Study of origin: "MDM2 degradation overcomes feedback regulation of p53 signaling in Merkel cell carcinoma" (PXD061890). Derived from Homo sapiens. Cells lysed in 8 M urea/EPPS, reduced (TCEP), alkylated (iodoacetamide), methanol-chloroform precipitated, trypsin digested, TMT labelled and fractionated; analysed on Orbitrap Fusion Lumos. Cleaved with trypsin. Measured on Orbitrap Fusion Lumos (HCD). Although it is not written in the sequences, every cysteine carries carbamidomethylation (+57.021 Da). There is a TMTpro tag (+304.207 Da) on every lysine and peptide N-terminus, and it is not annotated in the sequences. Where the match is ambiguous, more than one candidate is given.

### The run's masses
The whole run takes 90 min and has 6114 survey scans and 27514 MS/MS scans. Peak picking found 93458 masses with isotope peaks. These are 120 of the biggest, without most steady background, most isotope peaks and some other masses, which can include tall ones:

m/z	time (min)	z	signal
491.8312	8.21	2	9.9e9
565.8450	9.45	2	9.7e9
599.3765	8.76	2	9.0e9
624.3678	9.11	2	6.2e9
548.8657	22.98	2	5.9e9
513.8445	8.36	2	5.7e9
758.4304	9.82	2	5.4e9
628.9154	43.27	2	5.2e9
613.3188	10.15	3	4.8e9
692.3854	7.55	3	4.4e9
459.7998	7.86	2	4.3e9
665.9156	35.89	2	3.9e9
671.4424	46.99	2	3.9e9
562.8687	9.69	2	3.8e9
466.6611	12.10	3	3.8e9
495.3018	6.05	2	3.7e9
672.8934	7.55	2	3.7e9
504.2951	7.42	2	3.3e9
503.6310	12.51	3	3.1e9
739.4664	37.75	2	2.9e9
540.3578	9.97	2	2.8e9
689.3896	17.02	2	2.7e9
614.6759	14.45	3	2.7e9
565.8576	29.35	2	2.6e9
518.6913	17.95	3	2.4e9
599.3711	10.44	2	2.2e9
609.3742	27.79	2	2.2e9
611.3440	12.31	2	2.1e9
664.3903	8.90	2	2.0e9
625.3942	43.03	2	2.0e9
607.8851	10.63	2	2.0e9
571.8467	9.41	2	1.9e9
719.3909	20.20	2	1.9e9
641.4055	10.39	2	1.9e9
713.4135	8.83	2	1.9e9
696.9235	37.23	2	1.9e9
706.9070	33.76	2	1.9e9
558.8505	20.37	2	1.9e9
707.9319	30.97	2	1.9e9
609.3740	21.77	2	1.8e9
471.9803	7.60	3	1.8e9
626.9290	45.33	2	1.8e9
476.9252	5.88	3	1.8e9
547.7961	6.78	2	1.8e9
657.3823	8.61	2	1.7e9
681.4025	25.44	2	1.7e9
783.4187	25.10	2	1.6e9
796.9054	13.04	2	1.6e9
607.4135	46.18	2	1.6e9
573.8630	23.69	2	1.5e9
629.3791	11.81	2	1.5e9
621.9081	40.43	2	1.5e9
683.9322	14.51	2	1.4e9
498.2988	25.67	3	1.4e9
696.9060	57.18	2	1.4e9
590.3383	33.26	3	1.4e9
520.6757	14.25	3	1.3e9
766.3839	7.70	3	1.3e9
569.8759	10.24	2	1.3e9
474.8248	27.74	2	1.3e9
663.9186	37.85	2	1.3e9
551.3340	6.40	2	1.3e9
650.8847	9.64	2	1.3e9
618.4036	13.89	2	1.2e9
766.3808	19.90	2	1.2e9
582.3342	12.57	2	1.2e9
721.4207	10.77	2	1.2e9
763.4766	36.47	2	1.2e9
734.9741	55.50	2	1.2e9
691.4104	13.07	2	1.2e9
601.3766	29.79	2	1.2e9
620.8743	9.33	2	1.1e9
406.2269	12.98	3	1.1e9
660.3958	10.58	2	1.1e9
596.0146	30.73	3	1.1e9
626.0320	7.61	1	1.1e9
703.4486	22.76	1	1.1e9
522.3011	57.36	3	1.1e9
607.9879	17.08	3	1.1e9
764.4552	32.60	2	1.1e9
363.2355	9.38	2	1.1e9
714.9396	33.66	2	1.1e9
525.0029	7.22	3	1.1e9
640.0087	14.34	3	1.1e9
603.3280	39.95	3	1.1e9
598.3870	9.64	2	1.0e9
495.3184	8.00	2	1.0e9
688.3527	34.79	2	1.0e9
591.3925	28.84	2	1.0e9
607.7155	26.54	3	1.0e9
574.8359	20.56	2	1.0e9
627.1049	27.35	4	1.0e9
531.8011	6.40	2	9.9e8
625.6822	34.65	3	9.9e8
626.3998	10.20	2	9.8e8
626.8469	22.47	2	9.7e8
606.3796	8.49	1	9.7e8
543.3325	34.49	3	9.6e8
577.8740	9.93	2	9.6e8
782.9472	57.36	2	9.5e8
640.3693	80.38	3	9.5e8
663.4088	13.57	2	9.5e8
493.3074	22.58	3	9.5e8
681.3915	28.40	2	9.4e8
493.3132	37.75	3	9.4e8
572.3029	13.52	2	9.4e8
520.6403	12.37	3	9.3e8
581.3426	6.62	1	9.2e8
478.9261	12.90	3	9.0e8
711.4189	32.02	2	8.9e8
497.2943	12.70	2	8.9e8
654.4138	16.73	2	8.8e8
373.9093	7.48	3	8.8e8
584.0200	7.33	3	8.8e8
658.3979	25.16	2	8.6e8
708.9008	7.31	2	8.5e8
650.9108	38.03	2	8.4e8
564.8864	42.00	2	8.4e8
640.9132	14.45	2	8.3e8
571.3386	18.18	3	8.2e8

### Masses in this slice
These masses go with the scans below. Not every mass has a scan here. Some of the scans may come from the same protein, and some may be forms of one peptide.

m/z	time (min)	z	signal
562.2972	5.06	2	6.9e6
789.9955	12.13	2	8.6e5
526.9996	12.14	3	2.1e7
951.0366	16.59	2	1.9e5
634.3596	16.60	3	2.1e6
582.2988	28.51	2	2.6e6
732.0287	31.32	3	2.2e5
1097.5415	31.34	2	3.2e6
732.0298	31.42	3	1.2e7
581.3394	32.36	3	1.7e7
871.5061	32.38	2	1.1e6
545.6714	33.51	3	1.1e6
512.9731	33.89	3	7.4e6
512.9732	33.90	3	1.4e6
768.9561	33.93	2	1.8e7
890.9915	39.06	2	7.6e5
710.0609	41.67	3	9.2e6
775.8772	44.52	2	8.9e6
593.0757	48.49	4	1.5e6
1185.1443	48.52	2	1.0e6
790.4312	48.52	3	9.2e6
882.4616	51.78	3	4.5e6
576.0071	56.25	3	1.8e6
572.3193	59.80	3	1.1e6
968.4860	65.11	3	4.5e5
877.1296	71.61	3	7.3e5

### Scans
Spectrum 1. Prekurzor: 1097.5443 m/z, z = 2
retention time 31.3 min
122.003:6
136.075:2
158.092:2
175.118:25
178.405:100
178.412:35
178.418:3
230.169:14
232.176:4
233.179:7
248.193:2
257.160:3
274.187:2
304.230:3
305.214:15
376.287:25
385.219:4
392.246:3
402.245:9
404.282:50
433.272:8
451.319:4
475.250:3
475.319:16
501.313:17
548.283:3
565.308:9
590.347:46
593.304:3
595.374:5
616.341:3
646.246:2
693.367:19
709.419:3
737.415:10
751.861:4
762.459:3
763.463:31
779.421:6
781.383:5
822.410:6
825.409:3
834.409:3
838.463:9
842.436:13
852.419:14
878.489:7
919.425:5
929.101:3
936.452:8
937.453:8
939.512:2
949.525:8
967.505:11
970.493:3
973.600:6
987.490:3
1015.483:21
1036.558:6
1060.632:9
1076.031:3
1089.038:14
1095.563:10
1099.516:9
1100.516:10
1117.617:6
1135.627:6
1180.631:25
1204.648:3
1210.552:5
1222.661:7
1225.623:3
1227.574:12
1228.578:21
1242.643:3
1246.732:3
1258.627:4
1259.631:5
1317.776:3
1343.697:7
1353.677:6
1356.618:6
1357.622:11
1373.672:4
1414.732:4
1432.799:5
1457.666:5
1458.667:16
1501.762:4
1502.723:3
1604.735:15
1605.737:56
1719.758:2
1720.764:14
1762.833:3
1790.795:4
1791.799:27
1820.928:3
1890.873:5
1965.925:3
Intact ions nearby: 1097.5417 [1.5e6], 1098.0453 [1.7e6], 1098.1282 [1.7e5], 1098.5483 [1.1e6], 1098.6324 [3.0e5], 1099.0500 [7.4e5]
Best hit: VADFTEQYNEQYGAVR, very strong
From: RNA-binding protein 4B (RBM4B, Q9BQ04)
Labelled peaks: 175.118 -> y1, 274.187 -> y2, 402.245 -> y4, 565.308 -> y5, 693.367 -> y6, 822.410 -> y7, 936.452 -> y8, 1099.516 -> y9, 1227.574 -> y10, 1356.618 -> y11, 1457.666 -> y12, 1604.735 -> y13, 1719.758 -> y14, 1790.795 -> y15, 404.282 -> b1, 475.319 -> b2, 590.347 -> b3, 737.415 -> b4, 838.463 -> b5, 967.505 -> b6, 1095.563 -> b7, 1258.627 -> b8, 158.092 -> y1-NH3, 257.160 -> y2-NH3, 385.219 -> y4-NH3, 548.283 -> y5-NH3, 919.425 -> y8-NH3, 1210.552 -> y10-NH3, 376.287 -> a1, 709.419 -> a4, 939.512 -> a6, 136.075 -> imm. Y, 305.214 -> intact tag, 937.453 -> y8 M+1, 1100.516 -> y9 M+1, 1259.631 -> b8 M+1

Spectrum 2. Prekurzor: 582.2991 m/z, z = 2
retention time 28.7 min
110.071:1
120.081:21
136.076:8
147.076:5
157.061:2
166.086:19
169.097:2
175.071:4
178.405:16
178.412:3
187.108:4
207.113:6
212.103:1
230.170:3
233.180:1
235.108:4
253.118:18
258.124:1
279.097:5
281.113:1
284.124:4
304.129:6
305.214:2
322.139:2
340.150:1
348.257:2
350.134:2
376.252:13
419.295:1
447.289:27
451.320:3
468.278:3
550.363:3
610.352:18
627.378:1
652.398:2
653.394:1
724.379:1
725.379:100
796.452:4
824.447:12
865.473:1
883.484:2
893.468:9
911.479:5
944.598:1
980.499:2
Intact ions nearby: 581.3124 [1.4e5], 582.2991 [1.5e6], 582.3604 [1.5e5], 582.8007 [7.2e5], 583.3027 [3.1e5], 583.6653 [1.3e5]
Best hit: AAYDVSSF, very strong
From: Synaptobrevin homolog YKT6 (YKT6, O15498)
Labelled peaks: 166.086 -> y1, 253.118 -> y2, 340.150 -> y3, 376.252 -> b1, 447.289 -> b2, 610.352 -> b3, 725.379 -> b4, 824.447 -> b5, 911.479 -> b6, 235.108 -> y2-H2O, 322.139 -> y3-H2O, 893.468 -> b6-H2O, 980.499 -> b7-H2O, 348.257 -> a1, 419.295 -> a2, 796.452 -> a5, 883.484 -> a6, 147.076 -> internal-SS-CO, 157.061 -> internal-SS-H2O, 169.097 -> internal-VS-H2O, 175.071 -> internal-SS, 187.108 -> internal-VS, 279.097 -> internal-YD, 350.134 -> internal-AYD, 120.081 -> imm. F, 136.076 -> imm. Y, 305.214 -> intact tag

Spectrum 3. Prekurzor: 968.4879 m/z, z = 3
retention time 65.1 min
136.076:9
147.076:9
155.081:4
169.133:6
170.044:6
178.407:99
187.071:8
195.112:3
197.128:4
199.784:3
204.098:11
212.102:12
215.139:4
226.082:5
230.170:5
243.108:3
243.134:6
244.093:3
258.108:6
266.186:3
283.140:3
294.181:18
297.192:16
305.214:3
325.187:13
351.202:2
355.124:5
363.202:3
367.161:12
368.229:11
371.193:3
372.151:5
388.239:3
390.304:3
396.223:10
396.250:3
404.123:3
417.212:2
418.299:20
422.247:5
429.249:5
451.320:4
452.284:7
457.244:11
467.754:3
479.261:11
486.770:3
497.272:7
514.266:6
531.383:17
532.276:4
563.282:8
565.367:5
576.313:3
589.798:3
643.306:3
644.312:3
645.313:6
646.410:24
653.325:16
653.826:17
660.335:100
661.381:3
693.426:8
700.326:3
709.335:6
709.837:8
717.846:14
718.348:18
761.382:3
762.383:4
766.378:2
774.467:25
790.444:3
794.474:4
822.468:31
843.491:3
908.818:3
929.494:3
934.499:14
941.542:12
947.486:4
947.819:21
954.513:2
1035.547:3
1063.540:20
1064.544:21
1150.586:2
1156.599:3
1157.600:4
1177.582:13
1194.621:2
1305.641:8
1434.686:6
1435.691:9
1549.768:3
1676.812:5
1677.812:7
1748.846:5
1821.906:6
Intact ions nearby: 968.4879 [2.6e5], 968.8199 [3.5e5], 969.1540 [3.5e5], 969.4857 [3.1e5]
Best hit: LLDQCENQELEAPGGIATPPVYGQ, very strong
From: COP9 signalosome complex subunit 8 (COPS8, Q99627)
Labelled peaks: 147.076 -> y1, 204.098 -> y2, 367.161 -> y3, 563.282 -> y5, 660.335 -> y6, 761.382 -> y7, 1156.599 -> y12, 418.299 -> b1, 531.383 -> b2, 646.410 -> b3, 774.467 -> b4, 934.499 -> b5, 1063.540 -> b6, 1177.582 -> b7, 1305.641 -> b8, 1434.686 -> b9, 1676.812 -> b11, 187.071 -> y2-NH3, 643.306 -> y6-NH3, 390.304 -> a1, 1035.547 -> a6, 212.102 -> internal-PGG, 283.140 -> internal-APGG, 294.181 -> internal-PPV, 325.187 -> internal-PGGI, 371.193 -> internal-QEL, 372.151 -> internal-ENQ, 396.223 -> internal-PGGIA, 404.123 -> internal-DQC, 417.212 -> internal-PVYG, 457.244 -> internal-PPVY, 497.272 -> internal-PGGIAT, 514.266 -> internal-PPVYG, 136.076 -> imm. Y, 305.214 -> intact tag, 1064.544 -> b6 M+1, 1435.691 -> b9 M+1, 1677.812 -> b11 M+1

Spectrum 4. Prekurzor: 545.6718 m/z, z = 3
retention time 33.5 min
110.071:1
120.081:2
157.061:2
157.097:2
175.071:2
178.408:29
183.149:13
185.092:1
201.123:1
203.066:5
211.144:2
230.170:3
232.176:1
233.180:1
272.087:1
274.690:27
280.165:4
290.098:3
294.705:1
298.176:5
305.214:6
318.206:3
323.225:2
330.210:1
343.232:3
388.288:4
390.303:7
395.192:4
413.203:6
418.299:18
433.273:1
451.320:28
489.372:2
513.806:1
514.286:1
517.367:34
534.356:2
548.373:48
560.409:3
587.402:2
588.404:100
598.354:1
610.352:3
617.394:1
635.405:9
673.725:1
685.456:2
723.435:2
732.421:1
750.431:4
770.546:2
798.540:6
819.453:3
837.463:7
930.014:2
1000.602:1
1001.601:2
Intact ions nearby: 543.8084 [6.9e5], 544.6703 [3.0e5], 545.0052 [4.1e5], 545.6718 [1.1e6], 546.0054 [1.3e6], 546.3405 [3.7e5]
Best hit: IVAPISDSPK, very strong
From: 6-phosphogluconolactonase (PGLS, O95336)
Labelled peaks: 451.320 -> y1, 548.373 -> y2, 274.690 -> y2++, 635.405 -> y3, 318.206 -> y3++, 750.431 -> y4, 837.463 -> y5, 418.299 -> b1, 517.367 -> b2, 588.404 -> b3, 685.456 -> b4, 798.540 -> b5, 1000.602 -> b7, 617.394 -> y3-H2O, 732.421 -> y4-H2O, 819.453 -> y5-H2O, 390.303 -> a1, 489.372 -> a2, 560.409 -> a3, 770.546 -> a5, 157.097 -> internal-SP-CO, 175.071 -> internal-SD-CO, 183.149 -> internal-PI-CO, 185.092 -> internal-SP, 201.123 -> internal-IS, 203.066 -> internal-SD, 211.144 -> internal-PI, 272.087 -> internal-SDS-H2O, 280.165 -> internal-PIS-H2O, 290.098 -> internal-SDS, 298.176 -> internal-PIS, 413.203 -> internal-PISD, 305.214 -> intact tag

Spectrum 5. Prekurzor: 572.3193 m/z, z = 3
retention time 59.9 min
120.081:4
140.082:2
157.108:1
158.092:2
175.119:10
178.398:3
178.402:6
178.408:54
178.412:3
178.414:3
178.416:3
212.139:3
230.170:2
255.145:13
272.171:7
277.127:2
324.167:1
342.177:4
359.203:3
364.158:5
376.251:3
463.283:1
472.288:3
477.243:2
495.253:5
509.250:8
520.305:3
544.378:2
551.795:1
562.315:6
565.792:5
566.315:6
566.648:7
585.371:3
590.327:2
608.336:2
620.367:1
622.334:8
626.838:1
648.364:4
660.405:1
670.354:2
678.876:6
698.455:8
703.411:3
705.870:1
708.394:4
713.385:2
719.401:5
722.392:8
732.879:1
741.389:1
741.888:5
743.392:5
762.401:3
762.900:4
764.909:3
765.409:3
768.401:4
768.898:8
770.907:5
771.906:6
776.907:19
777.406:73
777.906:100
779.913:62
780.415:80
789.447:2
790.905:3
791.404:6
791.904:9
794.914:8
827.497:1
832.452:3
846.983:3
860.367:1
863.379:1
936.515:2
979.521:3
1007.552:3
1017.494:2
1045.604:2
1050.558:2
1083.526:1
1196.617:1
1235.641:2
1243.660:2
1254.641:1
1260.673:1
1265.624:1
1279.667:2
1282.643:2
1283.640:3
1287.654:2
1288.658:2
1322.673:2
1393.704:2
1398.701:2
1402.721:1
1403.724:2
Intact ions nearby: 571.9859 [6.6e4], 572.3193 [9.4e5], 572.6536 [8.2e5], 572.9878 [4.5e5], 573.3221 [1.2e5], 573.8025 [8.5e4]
Best hit: ASGQAFELILSPR with a sodium ion in place of a proton (+21.982 Da) (unlocalised), weak
From: Stathmin (STMN1, P16949), if the peptide is right
Labelled peaks: 175.119 -> y1, 272.171 -> y2, 359.203 -> y3, 472.288 -> y4, 585.371 -> y5, 698.455 -> y6, 626.838 -> y11++, 670.354 -> y12++, 376.251 -> b1, 463.283 -> b2, 520.305 -> b3, 648.364 -> b4, 719.401 -> b5, 1017.494 -> b7, 1243.660 -> b9, 157.108 -> y1-H2O, 158.092 -> y1-NH3, 255.145 -> y2-NH3, 342.177 -> y3-NH3, 832.452 -> y7-NH3, 979.521 -> y8-NH3, 1050.558 -> y9-NH3, 1235.641 -> y11-NH3, 1322.673 -> y12-NH3, 620.367 -> a4, 566.315 -> parent-H2O+++, 566.648 -> parent-NH3+++, 120.081 -> imm. F

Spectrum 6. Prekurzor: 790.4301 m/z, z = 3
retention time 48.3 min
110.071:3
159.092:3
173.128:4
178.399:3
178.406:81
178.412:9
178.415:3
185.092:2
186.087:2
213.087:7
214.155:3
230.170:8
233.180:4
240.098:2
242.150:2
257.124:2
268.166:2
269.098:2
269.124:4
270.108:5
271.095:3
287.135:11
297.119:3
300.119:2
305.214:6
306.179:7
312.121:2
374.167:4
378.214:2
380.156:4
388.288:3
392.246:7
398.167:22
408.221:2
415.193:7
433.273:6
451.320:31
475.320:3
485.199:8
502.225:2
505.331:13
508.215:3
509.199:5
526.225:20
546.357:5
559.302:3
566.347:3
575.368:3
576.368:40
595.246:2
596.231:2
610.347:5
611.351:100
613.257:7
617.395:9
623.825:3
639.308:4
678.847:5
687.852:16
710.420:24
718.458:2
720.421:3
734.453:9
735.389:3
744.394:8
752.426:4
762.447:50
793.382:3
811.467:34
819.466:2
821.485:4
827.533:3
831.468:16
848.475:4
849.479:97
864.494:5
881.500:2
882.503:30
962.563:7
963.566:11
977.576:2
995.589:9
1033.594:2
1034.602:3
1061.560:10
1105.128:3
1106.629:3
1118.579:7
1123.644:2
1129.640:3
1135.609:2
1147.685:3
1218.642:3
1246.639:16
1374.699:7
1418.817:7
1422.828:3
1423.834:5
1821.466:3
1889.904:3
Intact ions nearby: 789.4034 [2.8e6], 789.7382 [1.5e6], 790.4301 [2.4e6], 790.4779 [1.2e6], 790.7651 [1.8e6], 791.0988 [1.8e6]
Best hit: SLAWSPDGQQLATVCK, very strong
From: Coronin-7 (CORO7, P57737)
Labelled peaks: 451.320 -> y1, 611.351 -> y2, 306.179 -> y2++, 710.420 -> y3, 811.467 -> y4, 882.503 -> y5, 995.589 -> y6, 1123.644 -> y7, 392.246 -> b1, 505.331 -> b2, 576.368 -> b3, 762.447 -> b4, 849.479 -> b5, 1061.560 -> b7, 1118.579 -> b8, 1246.639 -> b9, 1374.699 -> b10, 864.494 -> y5-H2O, 977.576 -> y6-H2O, 1106.629 -> y7-NH3, 831.468 -> b5-H2O, 734.453 -> a4, 821.485 -> a5, 1218.642 -> a9, 185.092 -> internal-SP, 186.087 -> internal-GQ, 213.087 -> internal-PD, 214.155 -> internal-QL-CO, 242.150 -> internal-QL, 257.124 -> internal-QQ, 270.108 -> internal-PDG, 300.119 -> internal-SPD, 398.167 -> internal-PDGQ, 526.225 -> internal-PDGQQ, 639.308 -> internal-PDGQQL, 159.092 -> imm. W, 305.214 -> intact tag

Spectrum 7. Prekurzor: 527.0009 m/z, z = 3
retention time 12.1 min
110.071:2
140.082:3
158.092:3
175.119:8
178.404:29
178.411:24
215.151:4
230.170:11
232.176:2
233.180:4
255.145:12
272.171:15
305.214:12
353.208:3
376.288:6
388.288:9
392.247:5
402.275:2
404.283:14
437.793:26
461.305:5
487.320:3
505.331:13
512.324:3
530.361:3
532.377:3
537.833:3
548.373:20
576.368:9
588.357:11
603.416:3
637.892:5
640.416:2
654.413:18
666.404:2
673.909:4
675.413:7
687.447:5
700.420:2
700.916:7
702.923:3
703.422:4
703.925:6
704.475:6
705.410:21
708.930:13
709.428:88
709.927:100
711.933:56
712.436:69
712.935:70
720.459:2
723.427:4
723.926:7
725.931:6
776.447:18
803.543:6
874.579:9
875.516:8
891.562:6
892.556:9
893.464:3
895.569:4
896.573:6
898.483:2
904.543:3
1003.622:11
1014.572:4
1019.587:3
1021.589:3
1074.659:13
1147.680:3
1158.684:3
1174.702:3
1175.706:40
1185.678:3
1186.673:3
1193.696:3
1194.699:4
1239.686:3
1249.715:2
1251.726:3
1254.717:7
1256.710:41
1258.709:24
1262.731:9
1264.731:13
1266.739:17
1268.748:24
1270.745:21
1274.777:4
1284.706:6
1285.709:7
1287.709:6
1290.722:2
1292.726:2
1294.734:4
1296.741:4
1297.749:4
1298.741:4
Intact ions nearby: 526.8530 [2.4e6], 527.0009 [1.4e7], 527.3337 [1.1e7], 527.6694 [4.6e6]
Best hit: VTAEAVKPR, very strong
From: Leucine-rich repeat-containing protein 42 (LRRC42, Q9Y546)
Labelled peaks: 175.119 -> y1, 272.171 -> y2, 704.475 -> y3, 803.543 -> y4, 402.275 -> y4++, 874.579 -> y5, 437.793 -> y5++, 1003.622 -> y6, 1074.659 -> y7, 537.833 -> y7++, 1175.706 -> y8, 588.357 -> y8++, 404.283 -> b1, 505.331 -> b2, 576.368 -> b3, 705.410 -> b4, 776.447 -> b5, 875.516 -> b6, 654.413 -> b7++, 158.092 -> y1-NH3, 255.145 -> y2-NH3, 687.447 -> y3-NH3, 1158.684 -> y8-NH3, 487.320 -> b2-H2O, 376.288 -> a1, 548.373 -> a3, 603.416 -> internal-AVK, 305.214 -> intact tag

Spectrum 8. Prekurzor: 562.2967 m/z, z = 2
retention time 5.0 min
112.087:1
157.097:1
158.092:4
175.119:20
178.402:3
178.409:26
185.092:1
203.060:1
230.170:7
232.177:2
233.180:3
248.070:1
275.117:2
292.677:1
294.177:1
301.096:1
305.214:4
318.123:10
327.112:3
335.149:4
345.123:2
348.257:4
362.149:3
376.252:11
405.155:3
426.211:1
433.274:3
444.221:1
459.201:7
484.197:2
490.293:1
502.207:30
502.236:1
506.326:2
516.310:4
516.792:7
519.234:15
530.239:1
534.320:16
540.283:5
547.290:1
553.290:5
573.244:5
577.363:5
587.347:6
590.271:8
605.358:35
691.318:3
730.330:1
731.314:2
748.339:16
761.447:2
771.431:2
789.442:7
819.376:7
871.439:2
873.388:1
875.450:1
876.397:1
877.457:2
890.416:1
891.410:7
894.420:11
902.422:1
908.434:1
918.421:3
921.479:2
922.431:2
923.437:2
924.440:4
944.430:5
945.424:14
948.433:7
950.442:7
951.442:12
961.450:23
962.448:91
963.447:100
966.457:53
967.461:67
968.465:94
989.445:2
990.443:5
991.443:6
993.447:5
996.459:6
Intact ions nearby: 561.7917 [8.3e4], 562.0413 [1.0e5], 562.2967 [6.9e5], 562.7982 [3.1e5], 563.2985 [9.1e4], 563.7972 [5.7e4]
Best hit: AGTAPSCR, very strong
From: Coronin-7 (CORO7, P57737)
Labelled peaks: 175.119 -> y1, 335.149 -> y2, 519.234 -> y4, 590.271 -> y5, 691.318 -> y6, 748.339 -> y7, 376.252 -> b1, 433.274 -> b2, 534.320 -> b3, 605.358 -> b4, 789.442 -> b6, 158.092 -> y1-NH3, 318.123 -> y2-NH3, 405.155 -> y3-NH3, 502.207 -> y4-NH3, 573.244 -> y5-NH3, 730.330 -> y7-H2O, 731.314 -> y7-NH3, 516.310 -> b3-H2O, 587.347 -> b4-H2O, 771.431 -> b6-H2O, 348.257 -> a1, 506.326 -> a3, 577.363 -> a4, 761.447 -> a6, 553.290 -> parent-H2O++, 327.112 -> internal-PSC-H2O, 345.123 -> internal-PSC, 112.087 -> imm. R-NH3, 305.214 -> intact tag

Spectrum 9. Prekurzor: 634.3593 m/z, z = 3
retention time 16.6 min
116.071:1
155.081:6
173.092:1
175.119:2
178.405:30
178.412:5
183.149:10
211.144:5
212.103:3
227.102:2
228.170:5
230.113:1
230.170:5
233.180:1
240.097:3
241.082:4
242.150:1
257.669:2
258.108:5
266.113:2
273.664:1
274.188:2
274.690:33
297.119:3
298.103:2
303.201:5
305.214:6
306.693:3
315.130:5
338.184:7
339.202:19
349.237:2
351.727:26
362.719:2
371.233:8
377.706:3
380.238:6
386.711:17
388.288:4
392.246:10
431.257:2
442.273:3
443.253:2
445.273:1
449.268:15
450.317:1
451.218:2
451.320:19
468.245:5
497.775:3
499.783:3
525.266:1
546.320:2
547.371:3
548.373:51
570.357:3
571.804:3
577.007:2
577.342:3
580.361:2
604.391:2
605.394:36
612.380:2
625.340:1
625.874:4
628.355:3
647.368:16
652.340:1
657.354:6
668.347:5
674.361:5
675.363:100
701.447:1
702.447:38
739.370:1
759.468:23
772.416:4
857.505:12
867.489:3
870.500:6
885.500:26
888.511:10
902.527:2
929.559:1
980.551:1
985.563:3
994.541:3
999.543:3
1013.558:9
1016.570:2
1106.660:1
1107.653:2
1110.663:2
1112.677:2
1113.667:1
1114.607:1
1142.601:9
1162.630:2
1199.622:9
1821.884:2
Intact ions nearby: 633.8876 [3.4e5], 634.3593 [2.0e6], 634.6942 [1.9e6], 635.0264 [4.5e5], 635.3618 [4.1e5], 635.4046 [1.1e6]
Best hit: SGPEPLQEGPGPK, very strong
From: Coronin-7 (CORO7, P57737)
Labelled peaks: 451.320 -> y1, 548.373 -> y2, 274.690 -> y2++, 605.394 -> y3, 303.201 -> y3++, 702.447 -> y4, 351.727 -> y4++, 759.468 -> y5, 380.238 -> y5++, 888.511 -> y6, 1016.570 -> y7, 392.246 -> b1, 449.268 -> b2, 546.320 -> b3, 675.363 -> b4, 772.416 -> b5, 885.500 -> b6, 1013.558 -> b7, 1142.601 -> b8, 1199.622 -> b9, 870.500 -> y6-H2O, 999.543 -> y7-NH3, 499.783 -> y7-H2O++, 431.257 -> b2-H2O, 657.354 -> b4-H2O, 867.489 -> b6-H2O, 647.368 -> a4, 857.505 -> a6, 985.563 -> a7, 1114.607 -> a8, 628.355 -> parent-H2O+++, 155.081 -> internal-GP, 183.149 -> internal-PL-CO, 211.144 -> internal-PL, 212.103 -> internal-GPG, 227.102 -> internal-PE, 230.113 -> internal-QE-CO, 240.097 -> internal-QE-H2O, 242.150 -> internal-LQ, 258.108 -> internal-QE, 297.119 -> internal-QEG-H2O, 315.130 -> internal-QEG, 339.202 -> internal-PLQ, 468.245 -> internal-EPLQ, 525.266 -> internal-PLQEG, 305.214 -> intact tag

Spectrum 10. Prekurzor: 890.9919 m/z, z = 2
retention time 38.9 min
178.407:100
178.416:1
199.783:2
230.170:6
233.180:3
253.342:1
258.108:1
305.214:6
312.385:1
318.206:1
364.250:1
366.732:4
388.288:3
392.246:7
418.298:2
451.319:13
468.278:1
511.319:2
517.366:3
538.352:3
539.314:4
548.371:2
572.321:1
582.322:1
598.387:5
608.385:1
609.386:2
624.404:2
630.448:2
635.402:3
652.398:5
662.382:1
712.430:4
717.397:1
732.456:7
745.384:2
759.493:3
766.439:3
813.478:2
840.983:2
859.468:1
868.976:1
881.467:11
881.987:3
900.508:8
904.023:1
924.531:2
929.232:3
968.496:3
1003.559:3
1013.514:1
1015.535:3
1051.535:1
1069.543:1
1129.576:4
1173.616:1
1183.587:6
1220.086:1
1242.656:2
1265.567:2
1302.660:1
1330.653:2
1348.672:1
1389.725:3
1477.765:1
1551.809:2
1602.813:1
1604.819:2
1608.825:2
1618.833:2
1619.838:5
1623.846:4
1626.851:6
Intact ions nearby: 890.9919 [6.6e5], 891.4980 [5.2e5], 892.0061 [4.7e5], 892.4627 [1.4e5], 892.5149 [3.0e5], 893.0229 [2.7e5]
Best hit: SFLNDSTNFK, very strong
From: DCN1-like protein 4 (DCUN1D4, Q92564)
Labelled peaks: 451.319 -> y1, 598.387 -> y2, 712.430 -> y3, 813.478 -> y4, 900.508 -> y5, 1015.535 -> y6, 1129.576 -> y7, 1242.656 -> y8, 1389.725 -> y9, 392.246 -> b1, 539.314 -> b2, 652.398 -> b3, 766.439 -> b4, 881.467 -> b5, 968.496 -> b6, 1069.543 -> b7, 1183.587 -> b8, 1330.653 -> b9, 1051.535 -> b7-H2O, 364.250 -> a1, 511.319 -> a2, 624.404 -> a3, 1302.660 -> a9, 881.987 -> parent-H2O++, 305.214 -> intact tag

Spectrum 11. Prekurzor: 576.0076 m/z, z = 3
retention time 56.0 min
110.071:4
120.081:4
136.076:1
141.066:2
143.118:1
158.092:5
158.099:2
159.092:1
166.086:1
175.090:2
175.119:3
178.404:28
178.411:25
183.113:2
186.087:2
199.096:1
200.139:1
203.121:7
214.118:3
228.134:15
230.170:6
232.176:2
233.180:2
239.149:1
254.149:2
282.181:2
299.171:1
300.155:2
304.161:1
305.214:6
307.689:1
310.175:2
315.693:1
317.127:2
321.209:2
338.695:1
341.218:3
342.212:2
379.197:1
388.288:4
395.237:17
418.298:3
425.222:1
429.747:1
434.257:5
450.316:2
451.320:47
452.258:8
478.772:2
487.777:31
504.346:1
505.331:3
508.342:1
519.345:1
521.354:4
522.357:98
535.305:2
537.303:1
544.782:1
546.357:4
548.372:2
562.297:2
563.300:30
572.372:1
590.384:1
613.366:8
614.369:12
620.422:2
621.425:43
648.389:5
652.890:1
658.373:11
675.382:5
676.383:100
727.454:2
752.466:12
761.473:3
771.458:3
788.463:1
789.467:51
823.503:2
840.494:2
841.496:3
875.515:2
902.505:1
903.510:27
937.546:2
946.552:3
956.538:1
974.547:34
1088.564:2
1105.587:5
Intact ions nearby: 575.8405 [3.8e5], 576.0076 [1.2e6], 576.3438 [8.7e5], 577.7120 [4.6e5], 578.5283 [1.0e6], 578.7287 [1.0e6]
Best hit: EELLNAMVAK, very strong
From: Coronin-7 (CORO7, P57737)
Labelled peaks: 451.320 -> y1, 522.357 -> y2, 621.425 -> y3, 752.466 -> y4, 823.503 -> y5, 937.546 -> y6, 434.257 -> b1, 563.300 -> b2, 676.383 -> b3, 789.467 -> b4, 903.510 -> b5, 974.547 -> b6, 1105.587 -> b7, 504.346 -> y2-H2O, 505.331 -> y2-NH3, 658.373 -> b3-H2O, 771.458 -> b4-H2O, 956.538 -> b6-H2O, 1088.564 -> b7-NH3, 535.305 -> a2, 648.389 -> a3, 761.473 -> a4, 875.515 -> a5, 946.552 -> a6, 158.092 -> internal-NA-CO, 186.087 -> internal-NA, 200.139 -> internal-LN-CO, 228.134 -> internal-LN, 299.171 -> internal-LNA, 317.127 -> internal-NAM, 341.218 -> internal-LLN, 305.214 -> intact tag

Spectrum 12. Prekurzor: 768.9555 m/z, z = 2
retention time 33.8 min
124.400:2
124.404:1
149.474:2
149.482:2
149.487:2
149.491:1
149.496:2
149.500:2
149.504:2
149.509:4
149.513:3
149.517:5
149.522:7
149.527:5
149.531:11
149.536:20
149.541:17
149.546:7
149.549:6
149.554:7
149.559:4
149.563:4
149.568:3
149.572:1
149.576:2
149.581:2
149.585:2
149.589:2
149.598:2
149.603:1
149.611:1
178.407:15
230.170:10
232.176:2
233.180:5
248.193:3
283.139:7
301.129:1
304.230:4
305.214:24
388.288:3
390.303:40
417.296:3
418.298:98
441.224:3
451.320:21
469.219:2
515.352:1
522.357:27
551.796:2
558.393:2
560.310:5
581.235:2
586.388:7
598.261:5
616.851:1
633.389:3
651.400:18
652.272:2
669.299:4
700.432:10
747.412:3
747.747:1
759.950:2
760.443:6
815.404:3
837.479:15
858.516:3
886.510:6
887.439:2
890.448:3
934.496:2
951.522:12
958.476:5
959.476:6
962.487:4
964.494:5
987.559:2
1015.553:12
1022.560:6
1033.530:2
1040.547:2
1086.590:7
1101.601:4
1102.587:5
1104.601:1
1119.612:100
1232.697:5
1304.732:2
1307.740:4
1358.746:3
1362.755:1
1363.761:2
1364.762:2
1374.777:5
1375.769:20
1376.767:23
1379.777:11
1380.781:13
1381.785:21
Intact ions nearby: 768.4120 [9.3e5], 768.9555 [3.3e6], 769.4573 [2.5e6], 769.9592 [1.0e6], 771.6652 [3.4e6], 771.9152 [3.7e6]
Best hit: LPANWEAK, very strong
From: Pre-mRNA-splicing factor SYF2 (SYF2, O95926)
Labelled peaks: 451.320 -> y1, 522.357 -> y2, 651.400 -> y3, 837.479 -> y4, 951.522 -> y5, 1022.560 -> y6, 1119.612 -> y7, 560.310 -> y7++, 418.298 -> b1, 515.352 -> b2, 586.388 -> b3, 700.432 -> b4, 886.510 -> b5, 1015.553 -> b6, 1086.590 -> b7, 633.389 -> y3-H2O, 934.496 -> y5-NH3, 1101.601 -> y7-H2O, 1102.587 -> y7-NH3, 551.796 -> y7-NH3++, 390.303 -> a1, 558.393 -> a3, 858.516 -> a5, 987.559 -> a6, 759.950 -> parent-H2O++, 760.443 -> parent-NH3++, 283.139 -> internal-PAN, 301.129 -> internal-NW, 469.219 -> internal-PANW, 598.261 -> internal-PANWE, 669.299 -> internal-PANWEA, 305.214 -> intact tag

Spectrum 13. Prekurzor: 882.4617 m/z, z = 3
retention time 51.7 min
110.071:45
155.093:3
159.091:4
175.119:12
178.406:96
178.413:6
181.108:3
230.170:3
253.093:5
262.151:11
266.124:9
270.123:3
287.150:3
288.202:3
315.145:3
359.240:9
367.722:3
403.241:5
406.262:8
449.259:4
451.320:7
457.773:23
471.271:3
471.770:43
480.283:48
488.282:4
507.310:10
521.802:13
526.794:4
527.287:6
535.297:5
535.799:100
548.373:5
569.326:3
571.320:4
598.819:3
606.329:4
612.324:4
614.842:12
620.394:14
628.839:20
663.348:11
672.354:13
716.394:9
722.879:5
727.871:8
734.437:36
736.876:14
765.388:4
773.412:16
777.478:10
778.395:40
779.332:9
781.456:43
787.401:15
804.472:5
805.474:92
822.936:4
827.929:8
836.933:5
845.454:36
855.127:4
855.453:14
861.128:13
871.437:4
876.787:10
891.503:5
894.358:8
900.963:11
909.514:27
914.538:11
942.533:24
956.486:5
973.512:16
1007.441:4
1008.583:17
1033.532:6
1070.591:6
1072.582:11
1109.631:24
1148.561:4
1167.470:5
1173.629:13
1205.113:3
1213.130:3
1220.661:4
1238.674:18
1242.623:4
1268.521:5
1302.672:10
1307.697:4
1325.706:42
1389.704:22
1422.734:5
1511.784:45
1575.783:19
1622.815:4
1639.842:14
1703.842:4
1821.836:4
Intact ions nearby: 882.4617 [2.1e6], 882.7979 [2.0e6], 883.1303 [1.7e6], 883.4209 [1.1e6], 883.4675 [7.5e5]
Best hit: TTINAHQWSETVQPIM(ox)EALR, very strong
From: COP9 signalosome complex subunit 8 (COPS8, Q99627)
Labelled peaks: 175.119 -> y1, 288.202 -> y2, 359.240 -> y3, 488.282 -> y4, 845.454 -> y7, 973.512 -> y8, 1072.582 -> y9, 1173.629 -> y10, 1302.672 -> y11, 1389.704 -> y12, 1575.783 -> y13, 1703.842 -> y14, 406.262 -> b1, 507.310 -> b2, 620.394 -> b3, 734.437 -> b4, 805.474 -> b5, 942.533 -> b6, 471.770 -> b6++, 1070.591 -> b7, 535.799 -> b7++, 628.839 -> b8++, 672.354 -> b9++, 736.876 -> b10++, 787.401 -> b11++, 836.933 -> b12++, 900.963 -> b13++, 571.320 -> y5-CH4SO, 781.456 -> y7-CH4SO, 909.514 -> y8-CH4SO, 1008.583 -> y9-CH4SO, 1109.631 -> y10-CH4SO, 1238.674 -> y11-CH4SO, 1325.706 -> y12-CH4SO, 1511.784 -> y13-CH4SO, 1639.842 -> y14-CH4SO, 526.794 -> b7-H2O++, 527.287 -> b7-NH3++, 663.348 -> b9-H2O++, 727.871 -> b10-H2O++, 778.395 -> b11-H2O++, 827.929 -> b12-H2O++, 777.478 -> a5, 914.538 -> a6, 861.128 -> parent-CH4SO+++, 876.787 -> parent-NH3+++, 266.124 -> internal-HQ, 287.150 -> internal-QW-CO, 315.145 -> internal-QW, 110.071 -> imm. H, 159.091 -> imm. W

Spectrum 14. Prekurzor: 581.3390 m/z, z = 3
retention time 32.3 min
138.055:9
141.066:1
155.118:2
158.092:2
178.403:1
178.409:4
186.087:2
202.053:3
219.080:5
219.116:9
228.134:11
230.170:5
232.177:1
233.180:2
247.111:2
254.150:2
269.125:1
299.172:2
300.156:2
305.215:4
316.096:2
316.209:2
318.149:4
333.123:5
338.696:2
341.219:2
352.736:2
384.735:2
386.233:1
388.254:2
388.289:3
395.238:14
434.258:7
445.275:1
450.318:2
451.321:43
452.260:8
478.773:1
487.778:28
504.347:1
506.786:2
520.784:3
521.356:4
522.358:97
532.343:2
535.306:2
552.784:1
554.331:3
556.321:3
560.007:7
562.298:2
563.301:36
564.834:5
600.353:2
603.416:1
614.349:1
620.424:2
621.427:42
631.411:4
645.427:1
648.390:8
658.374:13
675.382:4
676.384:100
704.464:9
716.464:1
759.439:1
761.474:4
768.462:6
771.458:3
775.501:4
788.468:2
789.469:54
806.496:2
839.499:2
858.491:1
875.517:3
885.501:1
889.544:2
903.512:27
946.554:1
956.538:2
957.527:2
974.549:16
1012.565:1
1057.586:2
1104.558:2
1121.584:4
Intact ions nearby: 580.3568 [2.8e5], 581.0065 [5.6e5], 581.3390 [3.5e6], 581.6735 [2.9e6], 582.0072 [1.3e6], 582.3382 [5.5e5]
Against scan 11, this peptide measures about 15.99 Da heavier. Recurring here: that scan's b2, b3, b4, b5, b6, y1, y2 and y3. Shifted by that mass: that scan's b7 to 1121.584, y4 to 768.462, y5 to 839.499.
Best hit: EELLNAM(ox)VAK, very strong
From: Coronin-7 (CORO7, P57737)
Labelled peaks: 451.321 -> y1, 522.358 -> y2, 621.427 -> y3, 768.462 -> y4, 384.735 -> y4++, 839.499 -> y5, 434.258 -> b1, 563.301 -> b2, 676.384 -> b3, 789.469 -> b4, 903.512 -> b5, 974.549 -> b6, 1121.584 -> b7, 504.347 -> y2-H2O, 603.416 -> y3-H2O, 704.464 -> y4-CH4SO, 352.736 -> y4-CH4SO++, 775.501 -> y5-CH4SO, 889.544 -> y6-CH4SO, 658.374 -> b3-H2O, 771.458 -> b4-H2O, 885.501 -> b5-H2O, 956.538 -> b6-H2O, 957.527 -> b6-NH3, 1057.586 -> b7-CH4SO, 1104.558 -> b7-NH3, 535.306 -> a2, 648.390 -> a3, 761.474 -> a4, 875.517 -> a5, 946.554 -> a6, 560.007 -> parent-CH4SO+++, 158.092 -> internal-NA-CO, 186.087 -> internal-NA, 219.080 -> internal-AM(ox), 219.116 -> internal-M(ox)V-CO, 228.134 -> internal-LN, 247.111 -> internal-M(ox)V, 299.172 -> internal-LNA, 318.149 -> internal-AM(ox)V, 333.123 -> internal-NAM(ox), 341.219 -> internal-LLN, 305.215 -> intact tag

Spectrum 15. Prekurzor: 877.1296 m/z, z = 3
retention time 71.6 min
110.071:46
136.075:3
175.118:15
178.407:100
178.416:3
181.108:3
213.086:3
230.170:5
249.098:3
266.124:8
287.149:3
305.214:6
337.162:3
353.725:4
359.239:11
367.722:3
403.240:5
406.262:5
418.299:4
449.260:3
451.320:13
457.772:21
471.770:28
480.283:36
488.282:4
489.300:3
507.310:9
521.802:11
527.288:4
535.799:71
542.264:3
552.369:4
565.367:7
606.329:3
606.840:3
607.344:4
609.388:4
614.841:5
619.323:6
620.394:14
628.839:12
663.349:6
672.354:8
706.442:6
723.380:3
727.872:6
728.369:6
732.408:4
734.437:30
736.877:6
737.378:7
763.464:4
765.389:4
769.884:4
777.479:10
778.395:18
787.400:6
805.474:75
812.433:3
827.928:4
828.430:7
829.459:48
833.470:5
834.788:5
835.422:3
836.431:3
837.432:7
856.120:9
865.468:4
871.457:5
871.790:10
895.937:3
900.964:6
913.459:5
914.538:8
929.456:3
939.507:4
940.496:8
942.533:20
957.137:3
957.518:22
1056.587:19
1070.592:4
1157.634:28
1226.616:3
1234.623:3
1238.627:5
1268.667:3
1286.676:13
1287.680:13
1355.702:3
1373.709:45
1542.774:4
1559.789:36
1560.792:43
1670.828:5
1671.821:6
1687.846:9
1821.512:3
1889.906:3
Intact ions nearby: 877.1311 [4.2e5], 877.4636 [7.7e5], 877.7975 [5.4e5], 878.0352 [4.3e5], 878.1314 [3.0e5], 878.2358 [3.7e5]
Relative to scan 13, this peptide measures about 16.00 Da lighter. Shared peaks include scan 13's b8++, b9++, b10++, b11++, b13++, y1, y3 and y4. Moved by the same mass: that scan's y7 to 829.459, y8 to 957.518, y9 to 1056.587, y10 to 1157.634, y11 to 1286.676.
Best hit: TTINAHQWSETVQPIMEALR, very strong
From: COP9 signalosome complex subunit 8 (COPS8, Q99627)
Labelled peaks: 175.118 -> y1, 359.239 -> y3, 488.282 -> y4, 619.323 -> y5, 732.408 -> y6, 829.459 -> y7, 957.518 -> y8, 1056.587 -> y9, 1157.634 -> y10, 1286.676 -> y11, 1373.709 -> y12, 1559.789 -> y13, 1687.846 -> y14, 406.262 -> b1, 507.310 -> b2, 620.394 -> b3, 734.437 -> b4, 805.474 -> b5, 942.533 -> b6, 471.770 -> b6++, 1070.592 -> b7, 535.799 -> b7++, 628.839 -> b8++, 672.354 -> b9++, 736.877 -> b10++, 787.400 -> b11++, 900.964 -> b13++, 812.433 -> y7-NH3, 939.507 -> y8-H2O, 940.496 -> y8-NH3, 1268.667 -> y11-H2O, 1355.702 -> y12-H2O, 1542.774 -> y13-NH3, 1670.828 -> y14-NH3, 835.422 -> y14-H2O++, 489.300 -> b2-H2O, 527.288 -> b7-NH3++, 663.349 -> b9-H2O++, 727.872 -> b10-H2O++, 728.369 -> b10-NH3++, 778.395 -> b11-H2O++, 827.928 -> b12-H2O++, 706.442 -> a4, 777.479 -> a5, 914.538 -> a6, 871.457 -> parent-NH3+++, 266.124 -> internal-HQ, 337.162 -> internal-AHQ, 542.264 -> internal-PIMEA, 110.071 -> imm. H, 305.214 -> intact tag, 737.378 -> b10++ M+1, 828.430 -> b12-H2O++ M+1, 871.790 -> parent-NH3+++ M+1, 1287.680 -> y11 M+1, 1560.792 -> y13 M+1, 1671.821 -> y14-NH3 M+1

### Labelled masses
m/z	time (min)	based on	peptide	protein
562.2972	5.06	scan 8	AGTAPSCR	CORO7
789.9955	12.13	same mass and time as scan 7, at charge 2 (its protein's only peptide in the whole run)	VTAEAVKPR	LRRC42 (rests on one peptide)
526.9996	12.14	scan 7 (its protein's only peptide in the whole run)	VTAEAVKPR	LRRC42 (rests on one peptide)
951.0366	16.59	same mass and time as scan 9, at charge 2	SGPEPLQEGPGPK	CORO7
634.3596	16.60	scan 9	SGPEPLQEGPGPK	CORO7
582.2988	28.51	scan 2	AAYDVSSF	YKT6
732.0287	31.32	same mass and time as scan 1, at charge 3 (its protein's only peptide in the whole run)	VADFTEQYNEQYGAVR	RBM4B (rests on one peptide)
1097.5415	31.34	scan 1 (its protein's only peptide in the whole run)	VADFTEQYNEQYGAVR	RBM4B (rests on one peptide)
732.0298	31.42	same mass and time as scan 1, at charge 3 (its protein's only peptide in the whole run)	VADFTEQYNEQYGAVR	RBM4B (rests on one peptide)
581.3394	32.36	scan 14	EELLNAM(ox)VAK	CORO7
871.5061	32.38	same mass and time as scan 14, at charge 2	EELLNAM(ox)VAK	CORO7
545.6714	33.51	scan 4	IVAPISDSPK	PGLS
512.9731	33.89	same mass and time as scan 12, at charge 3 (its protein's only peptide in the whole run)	LPANWEAK	SYF2 (rests on one peptide)
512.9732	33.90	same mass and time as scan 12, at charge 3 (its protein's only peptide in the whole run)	LPANWEAK	SYF2 (rests on one peptide)
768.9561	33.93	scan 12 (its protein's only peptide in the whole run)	LPANWEAK	SYF2 (rests on one peptide)
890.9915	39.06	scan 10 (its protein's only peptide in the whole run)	SFLNDSTNFK	DCUN1D4 (rests on one peptide)
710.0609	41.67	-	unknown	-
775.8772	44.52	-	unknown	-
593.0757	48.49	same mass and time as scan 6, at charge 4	SLAWSPDGQQLATVCK	CORO7
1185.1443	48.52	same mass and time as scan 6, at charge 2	SLAWSPDGQQLATVCK	CORO7
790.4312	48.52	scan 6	SLAWSPDGQQLATVCK	CORO7
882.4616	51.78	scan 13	TTINAHQWSETVQPIM(ox)EALR	COPS8
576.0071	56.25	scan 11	EELLNAMVAK	CORO7
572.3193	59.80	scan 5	ASGQAFELILSPR with a sodium ion in place of a proton (+21.982 Da) (unlocalised) (only a guess)	STMN1, if the peptide is right
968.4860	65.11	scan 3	LLDQCENQELEAPGGIATPPVYGQ	COPS8
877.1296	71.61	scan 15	TTINAHQWSETVQPIMEALR	COPS8

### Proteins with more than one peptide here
- Scans 3, 13 and 15: 2 peptides of COP9 signalosome complex subunit 8 (COPS8, Q99627). These scans cover residues 16-39 and 91-110 of its 209 residues.
- Scans 6, 8, 9, 11 and 14: 4 peptides of Coronin-7 (CORO7, P57737). These scans cover residues 28-35, 642-657, 668-680 and 894-903 of its 925 residues.